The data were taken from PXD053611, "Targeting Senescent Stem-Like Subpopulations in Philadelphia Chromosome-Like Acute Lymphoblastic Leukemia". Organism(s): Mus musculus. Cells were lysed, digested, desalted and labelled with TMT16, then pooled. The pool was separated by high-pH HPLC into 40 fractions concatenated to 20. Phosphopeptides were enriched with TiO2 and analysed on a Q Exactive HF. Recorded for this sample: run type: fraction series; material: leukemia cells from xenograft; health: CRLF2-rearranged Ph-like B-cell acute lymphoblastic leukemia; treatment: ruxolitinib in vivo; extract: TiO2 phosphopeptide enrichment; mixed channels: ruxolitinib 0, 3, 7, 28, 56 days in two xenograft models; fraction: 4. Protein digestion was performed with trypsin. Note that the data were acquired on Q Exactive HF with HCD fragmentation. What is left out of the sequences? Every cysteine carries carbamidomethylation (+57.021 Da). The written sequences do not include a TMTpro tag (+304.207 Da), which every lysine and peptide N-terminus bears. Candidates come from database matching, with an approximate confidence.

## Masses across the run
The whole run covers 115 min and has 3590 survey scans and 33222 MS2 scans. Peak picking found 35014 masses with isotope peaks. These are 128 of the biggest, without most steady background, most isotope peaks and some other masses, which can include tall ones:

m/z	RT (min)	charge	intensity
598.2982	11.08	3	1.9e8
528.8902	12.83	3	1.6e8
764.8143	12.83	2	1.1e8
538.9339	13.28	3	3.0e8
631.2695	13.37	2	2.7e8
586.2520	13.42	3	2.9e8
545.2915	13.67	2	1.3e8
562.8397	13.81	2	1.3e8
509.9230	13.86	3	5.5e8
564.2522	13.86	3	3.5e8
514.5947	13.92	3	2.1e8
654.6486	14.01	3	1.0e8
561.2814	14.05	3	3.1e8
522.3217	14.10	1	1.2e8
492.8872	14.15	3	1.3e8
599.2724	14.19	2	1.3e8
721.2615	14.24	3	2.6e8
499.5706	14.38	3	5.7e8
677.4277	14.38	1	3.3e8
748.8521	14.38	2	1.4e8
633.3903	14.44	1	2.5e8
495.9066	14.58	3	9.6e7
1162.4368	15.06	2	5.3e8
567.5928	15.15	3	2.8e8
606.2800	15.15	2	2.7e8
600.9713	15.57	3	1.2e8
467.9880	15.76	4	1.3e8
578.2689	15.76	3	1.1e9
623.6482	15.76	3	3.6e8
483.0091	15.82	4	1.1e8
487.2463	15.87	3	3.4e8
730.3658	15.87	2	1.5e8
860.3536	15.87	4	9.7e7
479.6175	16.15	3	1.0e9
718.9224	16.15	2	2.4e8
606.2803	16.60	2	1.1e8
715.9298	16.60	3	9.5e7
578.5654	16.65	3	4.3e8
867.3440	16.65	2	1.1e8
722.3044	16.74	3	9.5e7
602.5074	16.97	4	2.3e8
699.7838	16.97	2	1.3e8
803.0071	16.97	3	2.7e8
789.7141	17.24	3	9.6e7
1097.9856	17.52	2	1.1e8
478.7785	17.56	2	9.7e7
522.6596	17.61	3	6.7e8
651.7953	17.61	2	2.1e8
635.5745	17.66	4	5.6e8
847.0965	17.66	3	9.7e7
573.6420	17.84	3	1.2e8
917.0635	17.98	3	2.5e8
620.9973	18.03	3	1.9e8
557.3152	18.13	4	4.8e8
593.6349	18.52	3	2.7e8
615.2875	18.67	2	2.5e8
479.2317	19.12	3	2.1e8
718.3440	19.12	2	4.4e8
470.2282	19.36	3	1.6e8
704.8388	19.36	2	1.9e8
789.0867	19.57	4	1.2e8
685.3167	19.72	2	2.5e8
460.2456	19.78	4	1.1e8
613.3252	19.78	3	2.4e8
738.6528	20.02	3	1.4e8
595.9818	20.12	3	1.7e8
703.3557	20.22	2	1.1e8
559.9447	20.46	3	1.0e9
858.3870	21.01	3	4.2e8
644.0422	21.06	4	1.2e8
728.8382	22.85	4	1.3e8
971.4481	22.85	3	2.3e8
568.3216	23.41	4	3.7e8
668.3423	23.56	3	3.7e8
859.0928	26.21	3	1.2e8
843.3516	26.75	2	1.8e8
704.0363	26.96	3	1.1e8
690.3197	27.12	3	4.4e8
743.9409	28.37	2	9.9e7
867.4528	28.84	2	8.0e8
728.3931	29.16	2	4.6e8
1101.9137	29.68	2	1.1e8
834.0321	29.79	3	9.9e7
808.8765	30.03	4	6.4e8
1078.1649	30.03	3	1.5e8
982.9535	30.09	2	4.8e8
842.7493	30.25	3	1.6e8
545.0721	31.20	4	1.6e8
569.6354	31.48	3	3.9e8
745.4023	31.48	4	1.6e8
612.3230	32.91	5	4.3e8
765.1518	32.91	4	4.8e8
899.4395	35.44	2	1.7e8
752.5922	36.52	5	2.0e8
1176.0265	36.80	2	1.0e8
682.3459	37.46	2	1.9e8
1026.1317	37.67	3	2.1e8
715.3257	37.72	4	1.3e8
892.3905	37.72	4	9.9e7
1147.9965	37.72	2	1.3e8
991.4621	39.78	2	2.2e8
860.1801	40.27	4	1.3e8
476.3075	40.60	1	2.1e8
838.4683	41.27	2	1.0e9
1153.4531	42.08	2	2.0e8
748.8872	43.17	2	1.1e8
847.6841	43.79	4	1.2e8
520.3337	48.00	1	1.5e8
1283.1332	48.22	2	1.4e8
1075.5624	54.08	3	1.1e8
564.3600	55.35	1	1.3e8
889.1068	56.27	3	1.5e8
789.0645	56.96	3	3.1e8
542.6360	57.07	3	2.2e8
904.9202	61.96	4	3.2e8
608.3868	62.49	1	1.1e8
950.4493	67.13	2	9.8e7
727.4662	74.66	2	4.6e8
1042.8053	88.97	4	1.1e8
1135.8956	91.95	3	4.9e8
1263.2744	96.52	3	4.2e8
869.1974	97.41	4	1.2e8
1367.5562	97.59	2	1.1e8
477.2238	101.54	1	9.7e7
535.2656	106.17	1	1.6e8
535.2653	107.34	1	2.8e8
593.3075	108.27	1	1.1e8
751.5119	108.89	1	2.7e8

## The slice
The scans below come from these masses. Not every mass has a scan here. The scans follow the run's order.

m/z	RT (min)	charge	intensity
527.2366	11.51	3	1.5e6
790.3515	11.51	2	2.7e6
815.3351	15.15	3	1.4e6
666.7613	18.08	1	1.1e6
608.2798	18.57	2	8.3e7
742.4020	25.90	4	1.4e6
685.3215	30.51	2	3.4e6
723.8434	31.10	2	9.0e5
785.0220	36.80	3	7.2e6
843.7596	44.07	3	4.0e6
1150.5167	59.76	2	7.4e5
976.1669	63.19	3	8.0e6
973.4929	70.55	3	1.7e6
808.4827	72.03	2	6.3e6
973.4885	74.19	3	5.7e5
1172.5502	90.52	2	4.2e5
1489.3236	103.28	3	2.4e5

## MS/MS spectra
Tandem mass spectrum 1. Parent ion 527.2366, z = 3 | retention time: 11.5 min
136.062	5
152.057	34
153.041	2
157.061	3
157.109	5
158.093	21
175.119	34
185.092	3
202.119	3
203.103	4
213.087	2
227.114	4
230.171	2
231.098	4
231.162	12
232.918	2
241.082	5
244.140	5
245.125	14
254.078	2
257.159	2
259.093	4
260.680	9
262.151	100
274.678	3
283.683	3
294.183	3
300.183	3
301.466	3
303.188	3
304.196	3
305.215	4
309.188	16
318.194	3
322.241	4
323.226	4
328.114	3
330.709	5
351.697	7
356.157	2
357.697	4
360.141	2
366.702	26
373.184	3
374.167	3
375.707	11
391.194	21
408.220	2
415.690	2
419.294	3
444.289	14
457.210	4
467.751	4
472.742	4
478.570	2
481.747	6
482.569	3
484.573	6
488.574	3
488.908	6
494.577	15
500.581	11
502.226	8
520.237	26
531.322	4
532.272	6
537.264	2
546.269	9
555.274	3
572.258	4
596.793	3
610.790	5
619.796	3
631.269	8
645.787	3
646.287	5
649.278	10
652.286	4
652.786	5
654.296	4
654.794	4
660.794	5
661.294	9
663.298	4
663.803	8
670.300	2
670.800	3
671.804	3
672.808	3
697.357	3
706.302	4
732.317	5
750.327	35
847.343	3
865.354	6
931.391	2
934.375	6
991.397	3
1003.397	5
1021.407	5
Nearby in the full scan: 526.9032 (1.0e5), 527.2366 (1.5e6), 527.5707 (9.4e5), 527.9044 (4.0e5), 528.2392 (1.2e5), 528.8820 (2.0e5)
Labelled peaks:
* 175.119 = y_1
* 262.151 = y_2
* 391.194 = y_3
* 520.237 = y_4
* 649.278 = y_5
* 750.327 = y_6
* 865.354 = y_7
* 231.162 = b_1^2+
* 274.678 = b_2^2+
* 415.690 = b_4^2+
* 157.109 = y_1-H2O
* 158.093 = y_1-NH3
* 244.140 = y_2-H2O
* 245.125 = y_2-NH3
* 373.184 = y_3-H2O
* 374.167 = y_3-NH3
* 502.226 = y_4-H2O
* 631.269 = y_5-H2O
* 732.317 = y_6-H2O
* 847.343 = y_7-H2O
* 934.375 = y_8-H3PO4
* 1021.407 = y_9-H3PO4
* 531.322 = b_2-NH3
* 309.188 = b_3-H3PO4^2+
* 366.702 = b_4-H3PO4^2+
* 457.210 = b_5-H2O^2+
* 481.747 = b_6-H3PO4^2+
* 546.269 = b_7-H3PO4^2+
* 610.790 = b_8-H3PO4^2+
* 494.577 = prec-H3PO4^3+
* 203.103 = int TE-CO
* 213.087 = int TE-H2O
* 231.098 = int TE
* 241.082 = int EE-H2O
* 259.093 = int EE
* 360.141 = int TEE
* 305.215 = tag ion
Hits:
1. RSS[+79.9663]DTEEESR: confident

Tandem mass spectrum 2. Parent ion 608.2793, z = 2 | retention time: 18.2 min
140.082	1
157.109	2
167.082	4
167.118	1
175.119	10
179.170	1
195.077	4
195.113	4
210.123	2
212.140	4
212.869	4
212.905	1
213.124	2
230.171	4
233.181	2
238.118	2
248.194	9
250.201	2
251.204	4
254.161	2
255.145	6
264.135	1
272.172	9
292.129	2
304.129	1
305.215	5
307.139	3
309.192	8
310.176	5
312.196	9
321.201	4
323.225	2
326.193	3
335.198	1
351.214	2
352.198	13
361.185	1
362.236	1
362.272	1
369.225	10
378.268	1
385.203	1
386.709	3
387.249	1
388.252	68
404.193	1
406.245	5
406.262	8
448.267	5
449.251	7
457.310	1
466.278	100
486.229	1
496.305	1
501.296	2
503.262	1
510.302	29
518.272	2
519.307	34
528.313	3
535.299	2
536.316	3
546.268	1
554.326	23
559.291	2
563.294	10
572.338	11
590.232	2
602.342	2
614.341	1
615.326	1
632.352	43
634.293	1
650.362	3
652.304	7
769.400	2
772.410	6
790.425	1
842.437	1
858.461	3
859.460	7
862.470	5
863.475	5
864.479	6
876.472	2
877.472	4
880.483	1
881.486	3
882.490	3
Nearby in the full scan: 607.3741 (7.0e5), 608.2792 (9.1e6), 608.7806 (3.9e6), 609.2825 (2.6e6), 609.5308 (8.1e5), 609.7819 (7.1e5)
Labelled peaks:
* 175.119 = y_1
* 272.172 = y_2
* 369.225 = y_3
* 466.278 = y_4
* 486.229 = b_1
* 157.109 = y_1-H2O
* 254.161 = y_2-H2O
* 255.145 = y_2-NH3
* 351.214 = y_3-H2O
* 352.198 = y_3-NH3
* 448.267 = y_4-H2O
* 449.251 = y_4-NH3
* 535.299 = y_5-H3PO4
* 632.352 = y_6-H3PO4
* 652.304 = b_3-H3PO4
* 559.291 = prec-H3PO4^2+
* 305.215 = tag ion
Hits:
1. T[+79.9663]PS[+79.9663]PPPR: confident

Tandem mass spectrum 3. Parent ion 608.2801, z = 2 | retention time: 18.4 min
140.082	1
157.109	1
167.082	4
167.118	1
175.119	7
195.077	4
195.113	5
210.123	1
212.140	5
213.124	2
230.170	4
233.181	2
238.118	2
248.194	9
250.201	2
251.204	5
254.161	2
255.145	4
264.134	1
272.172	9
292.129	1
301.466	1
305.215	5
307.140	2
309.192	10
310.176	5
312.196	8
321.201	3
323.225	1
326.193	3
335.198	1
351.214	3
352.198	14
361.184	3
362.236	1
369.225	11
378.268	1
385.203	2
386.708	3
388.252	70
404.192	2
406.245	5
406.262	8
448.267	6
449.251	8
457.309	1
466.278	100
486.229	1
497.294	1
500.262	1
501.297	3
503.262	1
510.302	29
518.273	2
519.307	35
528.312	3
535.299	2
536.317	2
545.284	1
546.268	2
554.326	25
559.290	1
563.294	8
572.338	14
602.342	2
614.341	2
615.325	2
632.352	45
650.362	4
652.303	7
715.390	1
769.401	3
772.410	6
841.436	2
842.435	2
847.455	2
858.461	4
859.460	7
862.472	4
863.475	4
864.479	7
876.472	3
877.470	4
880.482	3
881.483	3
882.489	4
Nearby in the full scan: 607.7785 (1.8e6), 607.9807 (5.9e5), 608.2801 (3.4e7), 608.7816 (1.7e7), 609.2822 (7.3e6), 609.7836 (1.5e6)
Same precursor as scan 2 and at about the same time. Recurring here: that scan's b_1, y_1, y_2, y_3 and y_4.
Labelled peaks:
* 175.119 = y_1
* 272.172 = y_2
* 369.225 = y_3
* 466.278 = y_4
* 486.229 = b_1
* 157.109 = y_1-H2O
* 254.161 = y_2-H2O
* 255.145 = y_2-NH3
* 351.214 = y_3-H2O
* 352.198 = y_3-NH3
* 448.267 = y_4-H2O
* 449.251 = y_4-NH3
* 535.299 = y_5-H3PO4
* 632.352 = y_6-H3PO4
* 652.303 = b_3-H3PO4
* 559.290 = prec-H3PO4^2+
* 305.215 = tag ion
Hits:
1. T[+79.9663]PS[+79.9663]PPPR: confident

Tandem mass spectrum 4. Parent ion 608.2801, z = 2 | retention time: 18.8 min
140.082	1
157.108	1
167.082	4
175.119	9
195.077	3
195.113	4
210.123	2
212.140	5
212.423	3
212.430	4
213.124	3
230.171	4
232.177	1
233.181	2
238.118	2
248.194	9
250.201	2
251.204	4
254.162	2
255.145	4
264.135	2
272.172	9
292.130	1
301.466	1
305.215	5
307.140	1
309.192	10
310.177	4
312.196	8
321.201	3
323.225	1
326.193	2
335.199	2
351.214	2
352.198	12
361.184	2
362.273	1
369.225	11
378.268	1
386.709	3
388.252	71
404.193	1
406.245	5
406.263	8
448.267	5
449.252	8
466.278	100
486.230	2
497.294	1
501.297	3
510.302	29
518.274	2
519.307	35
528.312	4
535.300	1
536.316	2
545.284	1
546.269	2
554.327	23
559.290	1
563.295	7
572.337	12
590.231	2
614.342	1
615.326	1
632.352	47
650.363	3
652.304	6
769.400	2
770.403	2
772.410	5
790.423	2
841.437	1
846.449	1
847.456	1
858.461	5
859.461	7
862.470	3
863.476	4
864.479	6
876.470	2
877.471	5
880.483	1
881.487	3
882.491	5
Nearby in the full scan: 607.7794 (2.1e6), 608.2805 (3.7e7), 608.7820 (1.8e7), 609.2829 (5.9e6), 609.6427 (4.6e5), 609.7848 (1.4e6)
Same precursor as scan 3 and at about the same time. Recurring here: that scan's b_1, y_1, y_2, y_3 and y_4.
Labelled peaks:
* 175.119 = y_1
* 272.172 = y_2
* 369.225 = y_3
* 466.278 = y_4
* 486.230 = b_1
* 157.108 = y_1-H2O
* 254.162 = y_2-H2O
* 255.145 = y_2-NH3
* 351.214 = y_3-H2O
* 352.198 = y_3-NH3
* 448.267 = y_4-H2O
* 449.252 = y_4-NH3
* 535.300 = y_5-H3PO4
* 632.352 = y_6-H3PO4
* 652.304 = b_3-H3PO4
* 559.290 = prec-H3PO4^2+
* 305.215 = tag ion
Hits:
1. T[+79.9663]PS[+79.9663]PPPR: confident

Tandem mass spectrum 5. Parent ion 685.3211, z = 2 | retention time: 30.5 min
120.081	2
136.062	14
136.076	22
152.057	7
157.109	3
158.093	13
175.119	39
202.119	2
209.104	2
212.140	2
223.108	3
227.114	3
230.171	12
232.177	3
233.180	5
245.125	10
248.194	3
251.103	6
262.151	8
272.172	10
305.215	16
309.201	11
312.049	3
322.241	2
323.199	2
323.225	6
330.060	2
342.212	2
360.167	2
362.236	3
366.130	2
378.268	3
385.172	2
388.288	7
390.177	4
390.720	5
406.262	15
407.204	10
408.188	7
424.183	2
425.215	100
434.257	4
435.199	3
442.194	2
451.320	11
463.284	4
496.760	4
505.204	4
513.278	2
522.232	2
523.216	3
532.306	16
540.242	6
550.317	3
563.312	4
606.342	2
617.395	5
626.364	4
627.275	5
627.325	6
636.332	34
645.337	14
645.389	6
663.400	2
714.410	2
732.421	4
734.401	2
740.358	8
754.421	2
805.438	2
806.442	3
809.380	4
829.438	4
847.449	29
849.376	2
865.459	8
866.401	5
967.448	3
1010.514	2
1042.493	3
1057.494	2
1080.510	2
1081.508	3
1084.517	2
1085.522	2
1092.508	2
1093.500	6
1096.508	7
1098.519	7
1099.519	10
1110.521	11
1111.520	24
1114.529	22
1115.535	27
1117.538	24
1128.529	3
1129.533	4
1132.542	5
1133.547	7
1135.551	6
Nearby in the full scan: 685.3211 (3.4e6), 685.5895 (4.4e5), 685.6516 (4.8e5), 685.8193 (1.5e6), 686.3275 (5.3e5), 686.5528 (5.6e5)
Labelled peaks:
* 175.119 = y_1
* 262.151 = y_2
* 425.215 = y_3
* 540.242 = y_4
* 627.275 = y_5
* 740.358 = y_6
* 406.262 = b_1
* 463.284 = b_2
* 157.109 = y_1-H2O
* 158.093 = y_1-NH3
* 245.125 = y_2-NH3
* 407.204 = y_3-H2O
* 408.188 = y_3-NH3
* 522.232 = y_4-H2O
* 523.216 = y_4-NH3
* 809.380 = y_7-H3PO4
* 866.401 = y_8-H3PO4
* 532.306 = b_3-H3PO4
* 645.389 = b_4-H3PO4
* 732.421 = b_5-H3PO4
* 847.449 = b_6-H3PO4
* 1010.514 = b_7-H3PO4
* 378.268 = a_1
* 636.332 = prec-H3PO4^2+
* 223.108 = int YS-CO
* 251.103 = int YS
* 366.130 = int SDY
* 136.076 = imm(Y)
* 305.215 = tag ion
Hits:
1. TGS[+79.9663]LSDYSR: confident

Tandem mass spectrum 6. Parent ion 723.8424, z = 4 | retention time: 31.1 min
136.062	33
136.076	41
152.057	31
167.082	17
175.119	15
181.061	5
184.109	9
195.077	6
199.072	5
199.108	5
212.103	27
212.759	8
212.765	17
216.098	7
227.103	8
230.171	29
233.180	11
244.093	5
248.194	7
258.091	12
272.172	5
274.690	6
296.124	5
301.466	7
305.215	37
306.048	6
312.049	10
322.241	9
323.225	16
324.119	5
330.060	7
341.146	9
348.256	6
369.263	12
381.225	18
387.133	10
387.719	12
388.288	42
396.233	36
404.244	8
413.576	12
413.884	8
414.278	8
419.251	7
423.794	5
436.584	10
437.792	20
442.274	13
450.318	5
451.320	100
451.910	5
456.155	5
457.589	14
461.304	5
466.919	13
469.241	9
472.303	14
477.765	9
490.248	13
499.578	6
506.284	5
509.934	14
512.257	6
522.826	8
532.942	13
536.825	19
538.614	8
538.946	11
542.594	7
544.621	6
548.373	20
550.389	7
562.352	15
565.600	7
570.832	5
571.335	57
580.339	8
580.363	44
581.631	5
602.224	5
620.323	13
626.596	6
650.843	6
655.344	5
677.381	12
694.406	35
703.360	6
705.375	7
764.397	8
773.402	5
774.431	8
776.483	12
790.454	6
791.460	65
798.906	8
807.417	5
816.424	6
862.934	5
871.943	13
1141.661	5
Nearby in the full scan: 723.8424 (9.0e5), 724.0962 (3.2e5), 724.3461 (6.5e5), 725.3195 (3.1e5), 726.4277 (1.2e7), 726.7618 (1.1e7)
Labelled peaks:
* 451.320 = y_1
* 580.363 = y_2
* 694.406 = y_3
* 791.460 = y_4
* 396.233 = y_4^2+
* 477.765 = y_5^2+
* 442.274 = b_1
* 437.792 = b_2^2+
* 562.352 = y_2-H2O
* 677.381 = y_3-NH3
* 774.431 = y_4-NH3
* 387.719 = y_4-NH3^2+
* 472.303 = b_3-H3PO4^2+
* 536.825 = b_4-H3PO4^2+
* 620.323 = b_5-H3PO4^2+
* 414.278 = a_1
* 341.146 = int PNE
* 387.133 = int PCE
* 602.224 = int PCESQ
* 136.076 = imm(Y)
* 305.215 = tag ion
Hits:
1. HKS[+79.9663]ES[+79.9663]PCESQYPNEK: leaning
2. HKS[+79.9663]ESPCES[+79.9663]QYPNEK: doubtful
3. HKS[+79.9663]ESPCESQY[+79.9663]PNEK: doubtful
Same sequence; the site is what is uncertain.

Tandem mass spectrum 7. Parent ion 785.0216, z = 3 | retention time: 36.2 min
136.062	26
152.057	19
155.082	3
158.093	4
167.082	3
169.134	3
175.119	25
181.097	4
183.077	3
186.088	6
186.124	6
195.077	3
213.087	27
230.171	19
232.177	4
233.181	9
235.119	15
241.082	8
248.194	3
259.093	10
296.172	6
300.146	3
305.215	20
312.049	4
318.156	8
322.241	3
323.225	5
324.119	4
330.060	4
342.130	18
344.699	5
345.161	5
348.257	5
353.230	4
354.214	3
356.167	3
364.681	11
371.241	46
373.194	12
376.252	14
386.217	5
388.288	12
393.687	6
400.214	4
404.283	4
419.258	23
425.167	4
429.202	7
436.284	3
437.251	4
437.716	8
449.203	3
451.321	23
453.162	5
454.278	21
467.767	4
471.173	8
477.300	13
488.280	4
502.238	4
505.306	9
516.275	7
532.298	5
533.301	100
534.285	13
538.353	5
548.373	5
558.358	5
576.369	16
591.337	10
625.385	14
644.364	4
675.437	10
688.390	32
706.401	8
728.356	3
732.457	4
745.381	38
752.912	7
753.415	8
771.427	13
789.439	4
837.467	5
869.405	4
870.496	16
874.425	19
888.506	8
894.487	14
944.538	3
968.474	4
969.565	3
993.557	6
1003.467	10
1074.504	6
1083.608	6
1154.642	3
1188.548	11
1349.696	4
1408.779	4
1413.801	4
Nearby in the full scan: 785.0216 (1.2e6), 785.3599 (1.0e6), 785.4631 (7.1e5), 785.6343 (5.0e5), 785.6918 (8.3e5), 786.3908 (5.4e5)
Labelled peaks:
* 175.119 = y_1
* 371.241 = y_3
* 186.124 = y_3^2+
* 345.161 = y_5^2+
* 393.687 = y_6^2+
* 419.258 = b_1
* 533.301 = b_2
* 745.381 = b_4
* 874.425 = b_5
* 1003.467 = b_6
* 1074.504 = b_7
* 1188.548 = b_8
* 158.093 = y_1-NH3
* 353.230 = y_3-H2O
* 354.214 = y_3-NH3
* 454.278 = y_4-H3PO4
* 591.337 = y_5-H3PO4
* 296.172 = y_5-H3PO4^2+
* 688.390 = y_6-H3PO4
* 344.699 = y_6-H3PO4^2+
* 869.405 = y_7-H3PO4
* 968.474 = y_8-H3PO4
* 516.275 = b_2-NH3
* 728.356 = b_4-NH3
* 505.306 = a_2
* 186.088 = int AN
* 213.087 = int PD
* 235.119 = int PH
* 241.082 = int EE-H2O
* 259.093 = int EE
* 324.119 = int PDE-H2O
* 342.130 = int PDE
* 471.173 = int PDEE
* 305.215 = tag ion
Hits:
1. NNPDEEANVVT[+79.9663]PHT[+79.9663]PVR: confident

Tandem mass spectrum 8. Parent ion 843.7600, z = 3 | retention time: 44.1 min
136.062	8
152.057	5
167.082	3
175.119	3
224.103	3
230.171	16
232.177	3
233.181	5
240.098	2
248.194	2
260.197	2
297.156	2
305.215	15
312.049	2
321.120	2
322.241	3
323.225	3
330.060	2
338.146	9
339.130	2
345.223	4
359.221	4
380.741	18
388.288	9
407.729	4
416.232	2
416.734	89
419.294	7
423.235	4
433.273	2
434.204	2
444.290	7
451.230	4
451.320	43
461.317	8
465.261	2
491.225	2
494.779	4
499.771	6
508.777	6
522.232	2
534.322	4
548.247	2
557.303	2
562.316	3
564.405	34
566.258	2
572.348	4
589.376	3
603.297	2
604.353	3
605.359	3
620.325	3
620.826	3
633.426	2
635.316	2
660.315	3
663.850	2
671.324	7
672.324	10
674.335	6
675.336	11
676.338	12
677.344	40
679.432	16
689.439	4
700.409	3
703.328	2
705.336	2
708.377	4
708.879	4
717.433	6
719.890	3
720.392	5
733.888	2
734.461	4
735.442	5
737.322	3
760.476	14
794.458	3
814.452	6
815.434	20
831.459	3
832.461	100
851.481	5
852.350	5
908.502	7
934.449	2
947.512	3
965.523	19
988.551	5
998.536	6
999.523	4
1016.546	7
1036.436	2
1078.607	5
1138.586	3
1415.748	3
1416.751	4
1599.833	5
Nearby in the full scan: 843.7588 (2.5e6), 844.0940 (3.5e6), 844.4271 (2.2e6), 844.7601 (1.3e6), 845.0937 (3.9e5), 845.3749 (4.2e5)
Labelled peaks:
* 451.320 = y_1
* 564.405 = y_2
* 679.432 = y_3
* 794.458 = y_4
* 851.481 = y_5
* 908.502 = y_6
* 965.523 = y_7
* 1078.607 = y_8
* 461.317 = b_1
* 589.376 = b_2
* 717.433 = b_3
* 359.221 = b_3^2+
* 832.461 = b_4
* 416.734 = b_4^2+
* 465.261 = b_5^2+
* 1016.546 = b_6
* 508.777 = b_6^2+
* 557.303 = b_7^2+
* 947.512 = y_7-H2O
* 671.324 = y_10-H2O^2+
* 1415.748 = y_12-H3PO4
* 708.377 = y_12-H3PO4^2+
* 1599.833 = y_14-H3PO4
* 572.348 = b_2-NH3
* 700.409 = b_3-NH3
* 814.452 = b_4-H2O
* 815.434 = b_4-NH3
* 407.729 = b_4-H2O^2+
* 998.536 = b_6-H2O
* 999.523 = b_6-NH3
* 499.771 = b_6-H2O^2+
* 620.325 = b_9-H3PO4^2+
* 677.344 = b_10-H3PO4^2+
* 733.888 = b_11-H3PO4^2+
* 934.449 = b_16-H3PO4^2+
* 689.439 = a_3
* 988.551 = a_6
* 305.215 = tag ion
* 620.826 = b_9-H3PO4^2+ isotope
* 708.879 = y_12-H3PO4^2+ isotope
* 1416.751 = y_12-H3PO4 isotope
Hits:
1. RQQDPSPGS[+79.9663]NLGGGDDLK: confident

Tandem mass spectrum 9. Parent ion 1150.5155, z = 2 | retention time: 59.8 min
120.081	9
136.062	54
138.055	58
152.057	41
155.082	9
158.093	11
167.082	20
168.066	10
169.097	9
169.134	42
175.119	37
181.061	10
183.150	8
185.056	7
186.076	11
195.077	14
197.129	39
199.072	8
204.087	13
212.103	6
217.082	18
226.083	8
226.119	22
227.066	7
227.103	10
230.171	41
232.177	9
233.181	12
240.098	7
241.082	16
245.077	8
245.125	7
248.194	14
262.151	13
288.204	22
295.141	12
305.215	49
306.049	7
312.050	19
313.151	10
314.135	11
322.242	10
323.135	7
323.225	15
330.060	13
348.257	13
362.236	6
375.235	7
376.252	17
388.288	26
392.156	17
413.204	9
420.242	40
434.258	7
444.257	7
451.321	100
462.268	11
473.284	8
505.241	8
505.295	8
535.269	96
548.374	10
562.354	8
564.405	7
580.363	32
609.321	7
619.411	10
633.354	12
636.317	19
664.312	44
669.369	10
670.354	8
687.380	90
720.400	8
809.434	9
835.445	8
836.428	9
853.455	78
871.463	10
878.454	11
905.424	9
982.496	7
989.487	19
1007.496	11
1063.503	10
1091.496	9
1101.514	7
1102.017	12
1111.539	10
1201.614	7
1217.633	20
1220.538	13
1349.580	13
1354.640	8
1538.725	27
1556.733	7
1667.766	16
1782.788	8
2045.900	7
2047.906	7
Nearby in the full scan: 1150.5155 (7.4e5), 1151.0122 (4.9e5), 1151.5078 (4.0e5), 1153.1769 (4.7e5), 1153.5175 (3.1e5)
Labelled peaks:
* 175.119 = y_1
* 262.151 = y_2
* 375.235 = y_3
* 462.268 = y_4
* 687.380 = y_6
* 420.242 = b_1
* 535.269 = b_2
* 664.312 = b_3
* 905.424 = b_6
* 1091.496 = b_7
* 1220.538 = b_8
* 1349.580 = b_9
* 158.093 = y_1-NH3
* 245.125 = y_2-NH3
* 444.257 = y_4-H2O
* 669.369 = y_6-H2O
* 670.354 = y_6-NH3
* 853.455 = y_8-H3PO4
* 982.496 = y_9-H3PO4
* 1111.539 = y_10-H3PO4
* 1354.640 = y_12-H3PO4
* 1538.725 = y_14-H3PO4
* 1667.766 = y_15-H3PO4
* 1782.788 = y_16-H3PO4
* 636.317 = a_3
* 1063.503 = a_7
* 1101.514 = prec-H3PO4^2+
* 295.141 = int PQS-H2O
* 313.151 = int PQS
* 314.135 = int EPS
* 305.215 = tag ion
* 1102.017 = prec-H3PO4^2+ isotope
Hits:
1. DDEPSGWEEPS[+79.9663]PQSISR: fairly confident

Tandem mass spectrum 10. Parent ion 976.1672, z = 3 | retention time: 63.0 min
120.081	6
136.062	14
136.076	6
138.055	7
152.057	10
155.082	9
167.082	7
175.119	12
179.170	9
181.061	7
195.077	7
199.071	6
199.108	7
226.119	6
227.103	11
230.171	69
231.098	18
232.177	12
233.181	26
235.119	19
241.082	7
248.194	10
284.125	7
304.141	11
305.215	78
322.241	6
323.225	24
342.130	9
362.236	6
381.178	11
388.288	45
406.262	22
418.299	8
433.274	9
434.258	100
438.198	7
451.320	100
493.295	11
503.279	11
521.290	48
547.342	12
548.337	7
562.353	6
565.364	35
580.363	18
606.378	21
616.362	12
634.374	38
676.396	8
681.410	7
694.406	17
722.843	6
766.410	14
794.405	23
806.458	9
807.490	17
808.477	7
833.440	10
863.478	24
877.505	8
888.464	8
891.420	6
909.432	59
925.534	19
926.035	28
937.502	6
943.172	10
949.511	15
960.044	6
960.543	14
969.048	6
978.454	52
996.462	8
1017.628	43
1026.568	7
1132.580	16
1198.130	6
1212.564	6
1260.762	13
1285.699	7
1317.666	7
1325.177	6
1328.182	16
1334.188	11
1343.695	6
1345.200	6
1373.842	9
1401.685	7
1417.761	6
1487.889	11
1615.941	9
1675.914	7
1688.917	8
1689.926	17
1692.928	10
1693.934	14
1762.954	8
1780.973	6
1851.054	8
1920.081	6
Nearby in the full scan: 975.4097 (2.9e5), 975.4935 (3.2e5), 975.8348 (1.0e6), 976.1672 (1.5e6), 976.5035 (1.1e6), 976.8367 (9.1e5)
Labelled peaks:
* 451.320 = y_1
* 565.364 = y_2
* 694.406 = y_3
* 807.490 = y_4
* 1017.628 = y_6
* 1260.762 = y_8
* 1373.842 = y_9
* 1487.889 = y_10
* 1615.941 = y_11
* 808.477 = y_11^2+
* 925.534 = y_13^2+
* 434.258 = b_1
* 521.290 = b_2
* 634.374 = b_3
* 794.405 = b_4
* 909.432 = b_5
* 548.337 = y_2-NH3
* 676.396 = y_3-H2O
* 960.044 = y_14-H3PO4^2+
* 503.279 = b_2-H2O
* 616.362 = b_3-H2O
* 891.420 = b_5-H2O
* 978.454 = b_6-H3PO4
* 1212.564 = b_8-H3PO4
* 406.262 = a_1
* 493.295 = a_2
* 606.378 = a_3
* 766.410 = a_4
* 943.172 = prec-H3PO4^3+
* 235.119 = int PH
* 305.215 = tag ion
* 926.035 = y_13^2+ isotope
* 960.543 = y_14-H3PO4^2+ isotope
Hits:
1. ESLCDS[+79.9663]PHQNLSRPLLENK selected as M+1: confident

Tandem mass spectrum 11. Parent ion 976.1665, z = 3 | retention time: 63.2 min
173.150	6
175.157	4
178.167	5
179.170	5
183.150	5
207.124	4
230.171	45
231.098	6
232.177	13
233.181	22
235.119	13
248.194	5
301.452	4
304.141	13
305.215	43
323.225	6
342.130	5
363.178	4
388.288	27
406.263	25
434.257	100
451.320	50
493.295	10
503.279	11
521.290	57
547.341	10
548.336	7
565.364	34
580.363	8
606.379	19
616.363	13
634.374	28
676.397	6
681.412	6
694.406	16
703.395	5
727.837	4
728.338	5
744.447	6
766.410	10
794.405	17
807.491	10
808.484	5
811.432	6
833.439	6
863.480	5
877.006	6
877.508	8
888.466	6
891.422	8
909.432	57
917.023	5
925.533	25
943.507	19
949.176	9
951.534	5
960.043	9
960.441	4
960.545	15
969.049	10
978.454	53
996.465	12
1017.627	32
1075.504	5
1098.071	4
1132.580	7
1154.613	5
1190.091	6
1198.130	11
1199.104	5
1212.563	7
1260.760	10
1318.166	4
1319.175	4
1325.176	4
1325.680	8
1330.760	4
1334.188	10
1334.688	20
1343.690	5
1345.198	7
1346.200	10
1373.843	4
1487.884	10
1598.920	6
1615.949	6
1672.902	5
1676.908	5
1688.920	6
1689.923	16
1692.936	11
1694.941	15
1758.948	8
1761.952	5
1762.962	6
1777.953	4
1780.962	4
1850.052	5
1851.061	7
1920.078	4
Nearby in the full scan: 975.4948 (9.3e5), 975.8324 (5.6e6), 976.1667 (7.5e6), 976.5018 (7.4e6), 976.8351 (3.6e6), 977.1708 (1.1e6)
Labelled peaks:
* 451.320 = y_1
* 565.364 = y_2
* 694.406 = y_3
* 807.491 = y_4
* 1017.627 = y_6
* 1260.760 = y_8
* 1373.843 = y_9
* 1487.884 = y_10
* 744.447 = y_10^2+
* 1615.949 = y_11
* 808.484 = y_11^2+
* 877.006 = y_12^2+
* 1850.052 = y_13
* 925.533 = y_13^2+
* 434.257 = b_1
* 521.290 = b_2
* 634.374 = b_3
* 794.405 = b_4
* 909.432 = b_5
* 548.336 = y_2-NH3
* 676.397 = y_3-H2O
* 1598.920 = y_11-NH3
* 917.023 = y_13-NH3^2+
* 960.043 = y_14-H3PO4^2+
* 503.279 = b_2-H2O
* 616.363 = b_3-H2O
* 891.422 = b_5-H2O
* 978.454 = b_6-H3PO4
* 1075.504 = b_7-H3PO4
* 1212.563 = b_8-H3PO4
* 727.837 = b_10-H3PO4^2+
* 406.263 = a_1
* 493.295 = a_2
* 606.379 = a_3
* 766.410 = a_4
* 207.124 = int PH-CO
* 235.119 = int PH
* 363.178 = int PHQ
* 305.215 = tag ion
* 728.338 = b_10-H3PO4^2+ isotope
* 877.508 = y_12^2+ isotope
* 960.545 = y_14-H3PO4^2+ isotope
* 1851.061 = y_13 isotope
Hits:
1. ESLCDS[+79.9663]PHQNLSRPLLENK selected as M+1: confident

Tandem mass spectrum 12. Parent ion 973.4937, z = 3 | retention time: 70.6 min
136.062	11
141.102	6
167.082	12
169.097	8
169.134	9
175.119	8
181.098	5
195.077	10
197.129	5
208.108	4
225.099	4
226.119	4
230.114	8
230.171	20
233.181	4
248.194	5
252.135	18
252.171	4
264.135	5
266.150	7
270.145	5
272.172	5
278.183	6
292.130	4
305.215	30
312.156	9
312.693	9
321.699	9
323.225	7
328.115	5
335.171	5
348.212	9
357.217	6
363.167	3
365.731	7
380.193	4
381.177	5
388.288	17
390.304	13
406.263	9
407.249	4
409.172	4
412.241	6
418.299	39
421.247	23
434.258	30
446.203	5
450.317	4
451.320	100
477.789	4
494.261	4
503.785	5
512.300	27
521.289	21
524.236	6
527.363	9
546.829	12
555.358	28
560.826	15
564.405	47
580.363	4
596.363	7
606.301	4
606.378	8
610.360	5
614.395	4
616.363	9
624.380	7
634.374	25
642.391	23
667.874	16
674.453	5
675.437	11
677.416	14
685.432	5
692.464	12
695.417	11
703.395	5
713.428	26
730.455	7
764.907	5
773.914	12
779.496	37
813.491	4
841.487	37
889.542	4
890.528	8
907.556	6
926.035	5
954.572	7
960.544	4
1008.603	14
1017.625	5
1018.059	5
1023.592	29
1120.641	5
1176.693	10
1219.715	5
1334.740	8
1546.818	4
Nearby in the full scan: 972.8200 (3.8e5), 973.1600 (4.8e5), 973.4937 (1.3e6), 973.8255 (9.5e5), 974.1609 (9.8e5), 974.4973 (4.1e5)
Labelled peaks:
* 451.320 = y_1
* 564.405 = y_2
* 692.464 = y_3
* 779.496 = y_4
* 907.556 = y_5
* 1008.603 = y_6
* 1176.693 = y_8
* 418.299 = b_1
* 555.358 = b_2
* 278.183 = b_2^2+
* 642.391 = b_3
* 321.699 = b_3^2+
* 713.428 = b_4
* 357.217 = b_4^2+
* 841.487 = b_5
* 421.247 = b_5^2+
* 954.572 = b_6
* 477.789 = b_6^2+
* 674.453 = y_3-H2O
* 675.437 = y_3-NH3
* 889.542 = y_5-H2O
* 890.528 = y_5-NH3
* 624.380 = b_3-H2O
* 312.693 = b_3-H2O^2+
* 695.417 = b_4-H2O
* 348.212 = b_4-H2O^2+
* 412.241 = b_5-H2O^2+
* 1023.592 = b_7-H3PO4
* 512.300 = b_7-H3PO4^2+
* 1120.641 = b_8-H3PO4
* 560.826 = b_8-H3PO4^2+
* 1219.715 = b_9-H3PO4
* 610.360 = b_9-H3PO4^2+
* 1334.740 = b_10-H3PO4
* 667.874 = b_10-H3PO4^2+
* 390.304 = a_1
* 527.363 = a_2
* 614.395 = a_3
* 685.432 = a_4
* 813.491 = a_5
* 141.102 = int PA-CO
* 169.097 = int PA
* 169.134 = int PV-CO
* 197.129 = int PV
* 225.099 = int HS
* 230.114 = int TQ
* 252.135 = int PAT-H2O
* 270.145 = int PAT
* 312.156 = int PVD
* 305.215 = tag ion
Hits:
1. LHSAQLS[+79.9663]PVDET[+79.9663]PATQSQLK: confident

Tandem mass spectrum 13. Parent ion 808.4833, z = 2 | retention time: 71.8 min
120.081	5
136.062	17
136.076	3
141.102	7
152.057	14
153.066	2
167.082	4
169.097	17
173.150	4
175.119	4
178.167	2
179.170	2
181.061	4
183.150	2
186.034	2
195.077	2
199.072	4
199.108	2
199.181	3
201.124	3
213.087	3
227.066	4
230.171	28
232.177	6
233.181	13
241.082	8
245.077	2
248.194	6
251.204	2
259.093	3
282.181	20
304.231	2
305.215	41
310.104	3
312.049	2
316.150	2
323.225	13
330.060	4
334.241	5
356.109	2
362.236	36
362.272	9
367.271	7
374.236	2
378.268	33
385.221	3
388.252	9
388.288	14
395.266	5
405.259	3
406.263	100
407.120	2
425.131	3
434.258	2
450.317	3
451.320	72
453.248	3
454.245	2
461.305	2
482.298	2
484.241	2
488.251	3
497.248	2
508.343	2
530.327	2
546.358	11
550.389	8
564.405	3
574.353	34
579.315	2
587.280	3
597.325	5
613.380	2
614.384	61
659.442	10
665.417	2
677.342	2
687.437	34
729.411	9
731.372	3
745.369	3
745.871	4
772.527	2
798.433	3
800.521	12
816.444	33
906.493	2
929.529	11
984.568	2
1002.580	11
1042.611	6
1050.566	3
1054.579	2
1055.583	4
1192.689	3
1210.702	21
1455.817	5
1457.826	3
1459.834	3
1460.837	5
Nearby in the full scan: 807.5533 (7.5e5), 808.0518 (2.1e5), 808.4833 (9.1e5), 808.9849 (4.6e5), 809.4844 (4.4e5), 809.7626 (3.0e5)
Labelled peaks:
* 451.320 = y_1
* 614.384 = y_2
* 729.411 = y_3
* 816.444 = y_4
* 929.529 = y_5
* 1042.611 = y_6
* 1210.702 = y_8
* 406.263 = b_1
* 574.353 = b_3
* 687.437 = b_4
* 800.521 = b_5
* 1002.580 = b_7
* 798.433 = y_4-H2O
* 1192.689 = y_8-H2O
* 984.568 = b_7-H2O
* 378.268 = a_1
* 546.358 = a_3
* 659.442 = a_4
* 772.527 = a_5
* 141.102 = int PA-CO
* 169.097 = int PA
* 201.124 = int IS
* 282.181 = int PAL
* 316.150 = int ISD
* 395.266 = int PALI
* 482.298 = int PALIS
* 597.325 = int PALISD
* 136.076 = imm(Y)
* 305.215 = tag ion
Hits:
1. TPALISDYK: confident

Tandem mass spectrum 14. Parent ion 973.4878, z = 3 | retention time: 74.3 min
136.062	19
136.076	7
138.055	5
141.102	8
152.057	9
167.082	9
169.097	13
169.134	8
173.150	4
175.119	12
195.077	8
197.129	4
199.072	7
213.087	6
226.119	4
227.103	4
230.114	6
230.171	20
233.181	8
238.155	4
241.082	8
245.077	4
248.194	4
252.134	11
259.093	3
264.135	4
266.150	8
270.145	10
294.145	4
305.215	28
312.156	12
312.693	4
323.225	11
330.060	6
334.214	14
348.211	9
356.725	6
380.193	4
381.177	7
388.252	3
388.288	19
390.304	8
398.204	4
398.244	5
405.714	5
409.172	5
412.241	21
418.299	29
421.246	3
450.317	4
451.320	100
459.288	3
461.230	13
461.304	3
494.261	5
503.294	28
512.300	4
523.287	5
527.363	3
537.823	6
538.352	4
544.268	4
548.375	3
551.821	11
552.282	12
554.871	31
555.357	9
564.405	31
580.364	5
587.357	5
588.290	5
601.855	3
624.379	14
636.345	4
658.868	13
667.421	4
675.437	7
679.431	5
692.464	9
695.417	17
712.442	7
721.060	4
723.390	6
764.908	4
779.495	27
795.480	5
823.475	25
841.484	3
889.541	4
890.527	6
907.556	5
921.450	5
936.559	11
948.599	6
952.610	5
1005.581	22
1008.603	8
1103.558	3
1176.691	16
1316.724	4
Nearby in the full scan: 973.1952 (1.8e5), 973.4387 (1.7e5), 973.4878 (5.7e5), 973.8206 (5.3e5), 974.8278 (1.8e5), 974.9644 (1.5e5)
The same precursor as scan 12, but 4 min later. A modification may sit on another residue here, which would move the fragments between the two sites. Recurring here: that scan's b_2, y_1, y_2, y_3, y_4, y_5, y_6 and y_8.
Labelled peaks:
* 451.320 = y_1
* 564.405 = y_2
* 692.464 = y_3
* 779.495 = y_4
* 907.556 = y_5
* 1008.603 = y_6
* 1176.691 = y_8
* 418.299 = b_1
* 555.357 = b_2
* 921.450 = b_5
* 461.230 = b_5^2+
* 675.437 = y_3-NH3
* 889.541 = y_5-H2O
* 890.527 = y_5-NH3
* 624.379 = b_3-H3PO4
* 312.693 = b_3-H3PO4^2+
* 695.417 = b_4-H3PO4
* 348.211 = b_4-H3PO4^2+
* 823.475 = b_5-H3PO4
* 412.241 = b_5-H3PO4^2+
* 936.559 = b_6-H3PO4
* 1103.558 = b_7-H3PO4
* 552.282 = b_7-H3PO4^2+
* 390.304 = a_1
* 527.363 = a_2
* 141.102 = int PA-CO
* 169.097 = int PA
* 169.134 = int PV-CO
* 197.129 = int PV
* 230.114 = int TQ
* 245.077 = int DE
* 252.134 = int TPA-H2O
* 270.145 = int TPA
* 312.156 = int PVD
* 398.204 = int PATQ
* 305.215 = tag ion
Hits:
1. LHS[+79.9663]AQLS[+79.9663]PVDETPATQSQLK: fairly confident

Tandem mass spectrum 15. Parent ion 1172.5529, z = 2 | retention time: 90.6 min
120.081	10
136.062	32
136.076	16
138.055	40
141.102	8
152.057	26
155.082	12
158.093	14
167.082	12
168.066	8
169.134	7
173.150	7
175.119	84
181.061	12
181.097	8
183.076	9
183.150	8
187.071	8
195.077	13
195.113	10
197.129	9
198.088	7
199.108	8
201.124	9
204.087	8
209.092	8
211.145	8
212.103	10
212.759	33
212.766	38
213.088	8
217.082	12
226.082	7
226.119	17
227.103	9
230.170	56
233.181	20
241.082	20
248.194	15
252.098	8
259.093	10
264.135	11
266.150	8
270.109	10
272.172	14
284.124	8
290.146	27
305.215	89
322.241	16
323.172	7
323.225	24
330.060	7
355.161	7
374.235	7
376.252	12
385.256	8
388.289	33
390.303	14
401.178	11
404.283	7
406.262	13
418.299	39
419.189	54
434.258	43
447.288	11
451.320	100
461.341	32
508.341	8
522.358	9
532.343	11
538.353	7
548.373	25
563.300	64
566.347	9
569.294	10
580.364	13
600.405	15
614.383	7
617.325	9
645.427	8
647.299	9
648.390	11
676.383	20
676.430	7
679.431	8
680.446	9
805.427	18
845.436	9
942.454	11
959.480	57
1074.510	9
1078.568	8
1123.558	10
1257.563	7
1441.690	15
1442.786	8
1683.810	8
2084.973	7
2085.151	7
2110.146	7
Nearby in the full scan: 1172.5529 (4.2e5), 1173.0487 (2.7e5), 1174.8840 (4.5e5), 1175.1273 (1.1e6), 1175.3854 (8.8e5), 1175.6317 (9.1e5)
Labelled peaks:
* 175.119 = y_1
* 290.146 = y_2
* 419.189 = y_3
* 647.299 = y_5
* 845.436 = y_7
* 959.480 = y_8
* 1074.510 = y_9
* 434.258 = b_1
* 563.300 = b_2
* 676.383 = b_3
* 805.427 = b_4
* 158.093 = y_1-NH3
* 401.178 = y_3-H2O
* 942.454 = y_8-NH3
* 1441.690 = y_13-H3PO4
* 1683.810 = y_15-H3PO4
* 406.262 = a_1
* 648.390 = a_3
* 1123.558 = prec-H3PO4^2+
* 305.215 = tag ion
Hits:
1. EEIEAS[+79.9663]NIDNVVLDEDR: confident

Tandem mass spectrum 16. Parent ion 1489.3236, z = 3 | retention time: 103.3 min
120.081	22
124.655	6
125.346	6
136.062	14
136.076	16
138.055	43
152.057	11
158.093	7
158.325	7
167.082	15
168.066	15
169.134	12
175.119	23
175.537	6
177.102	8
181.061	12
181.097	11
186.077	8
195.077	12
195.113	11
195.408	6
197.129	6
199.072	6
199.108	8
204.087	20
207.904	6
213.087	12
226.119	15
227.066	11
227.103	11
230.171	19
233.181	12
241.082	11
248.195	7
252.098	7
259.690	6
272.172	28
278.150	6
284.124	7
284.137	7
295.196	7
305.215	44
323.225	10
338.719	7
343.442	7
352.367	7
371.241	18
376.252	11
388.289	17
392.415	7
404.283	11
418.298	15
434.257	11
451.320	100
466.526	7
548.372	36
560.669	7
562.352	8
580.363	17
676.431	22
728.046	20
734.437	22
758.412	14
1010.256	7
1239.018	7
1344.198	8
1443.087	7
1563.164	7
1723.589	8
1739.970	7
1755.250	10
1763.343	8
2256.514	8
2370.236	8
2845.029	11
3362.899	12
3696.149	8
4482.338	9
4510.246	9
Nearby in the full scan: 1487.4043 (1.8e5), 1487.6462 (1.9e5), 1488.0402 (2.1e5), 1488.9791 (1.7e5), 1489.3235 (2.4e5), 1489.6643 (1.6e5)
Labelled peaks: -
Hits: unassigned

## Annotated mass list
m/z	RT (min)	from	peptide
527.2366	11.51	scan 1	RSS[+79.9663]DTEEESR
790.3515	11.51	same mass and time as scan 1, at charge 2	RSS[+79.9663]DTEEESR
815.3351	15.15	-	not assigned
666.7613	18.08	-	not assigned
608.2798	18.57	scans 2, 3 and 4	T[+79.9663]PS[+79.9663]PPPR
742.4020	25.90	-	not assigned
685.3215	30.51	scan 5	TGS[+79.9663]LSDYSR
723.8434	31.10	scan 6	HKS[+79.9663]ES[+79.9663]PCESQYPNEK (site uncertain)
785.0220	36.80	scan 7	NNPDEEANVVT[+79.9663]PHT[+79.9663]PVR
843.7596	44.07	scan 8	RQQDPSPGS[+79.9663]NLGGGDDLK
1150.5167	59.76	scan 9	DDEPSGWEEPS[+79.9663]PQSISR
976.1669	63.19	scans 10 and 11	ESLCDS[+79.9663]PHQNLSRPLLENK selected as M+1
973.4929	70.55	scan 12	LHSAQLS[+79.9663]PVDET[+79.9663]PATQSQLK
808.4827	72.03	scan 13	TPALISDYK
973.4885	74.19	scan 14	LHS[+79.9663]AQLS[+79.9663]PVDETPATQSQLK
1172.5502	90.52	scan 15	EEIEAS[+79.9663]NIDNVVLDEDR
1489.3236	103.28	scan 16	not assigned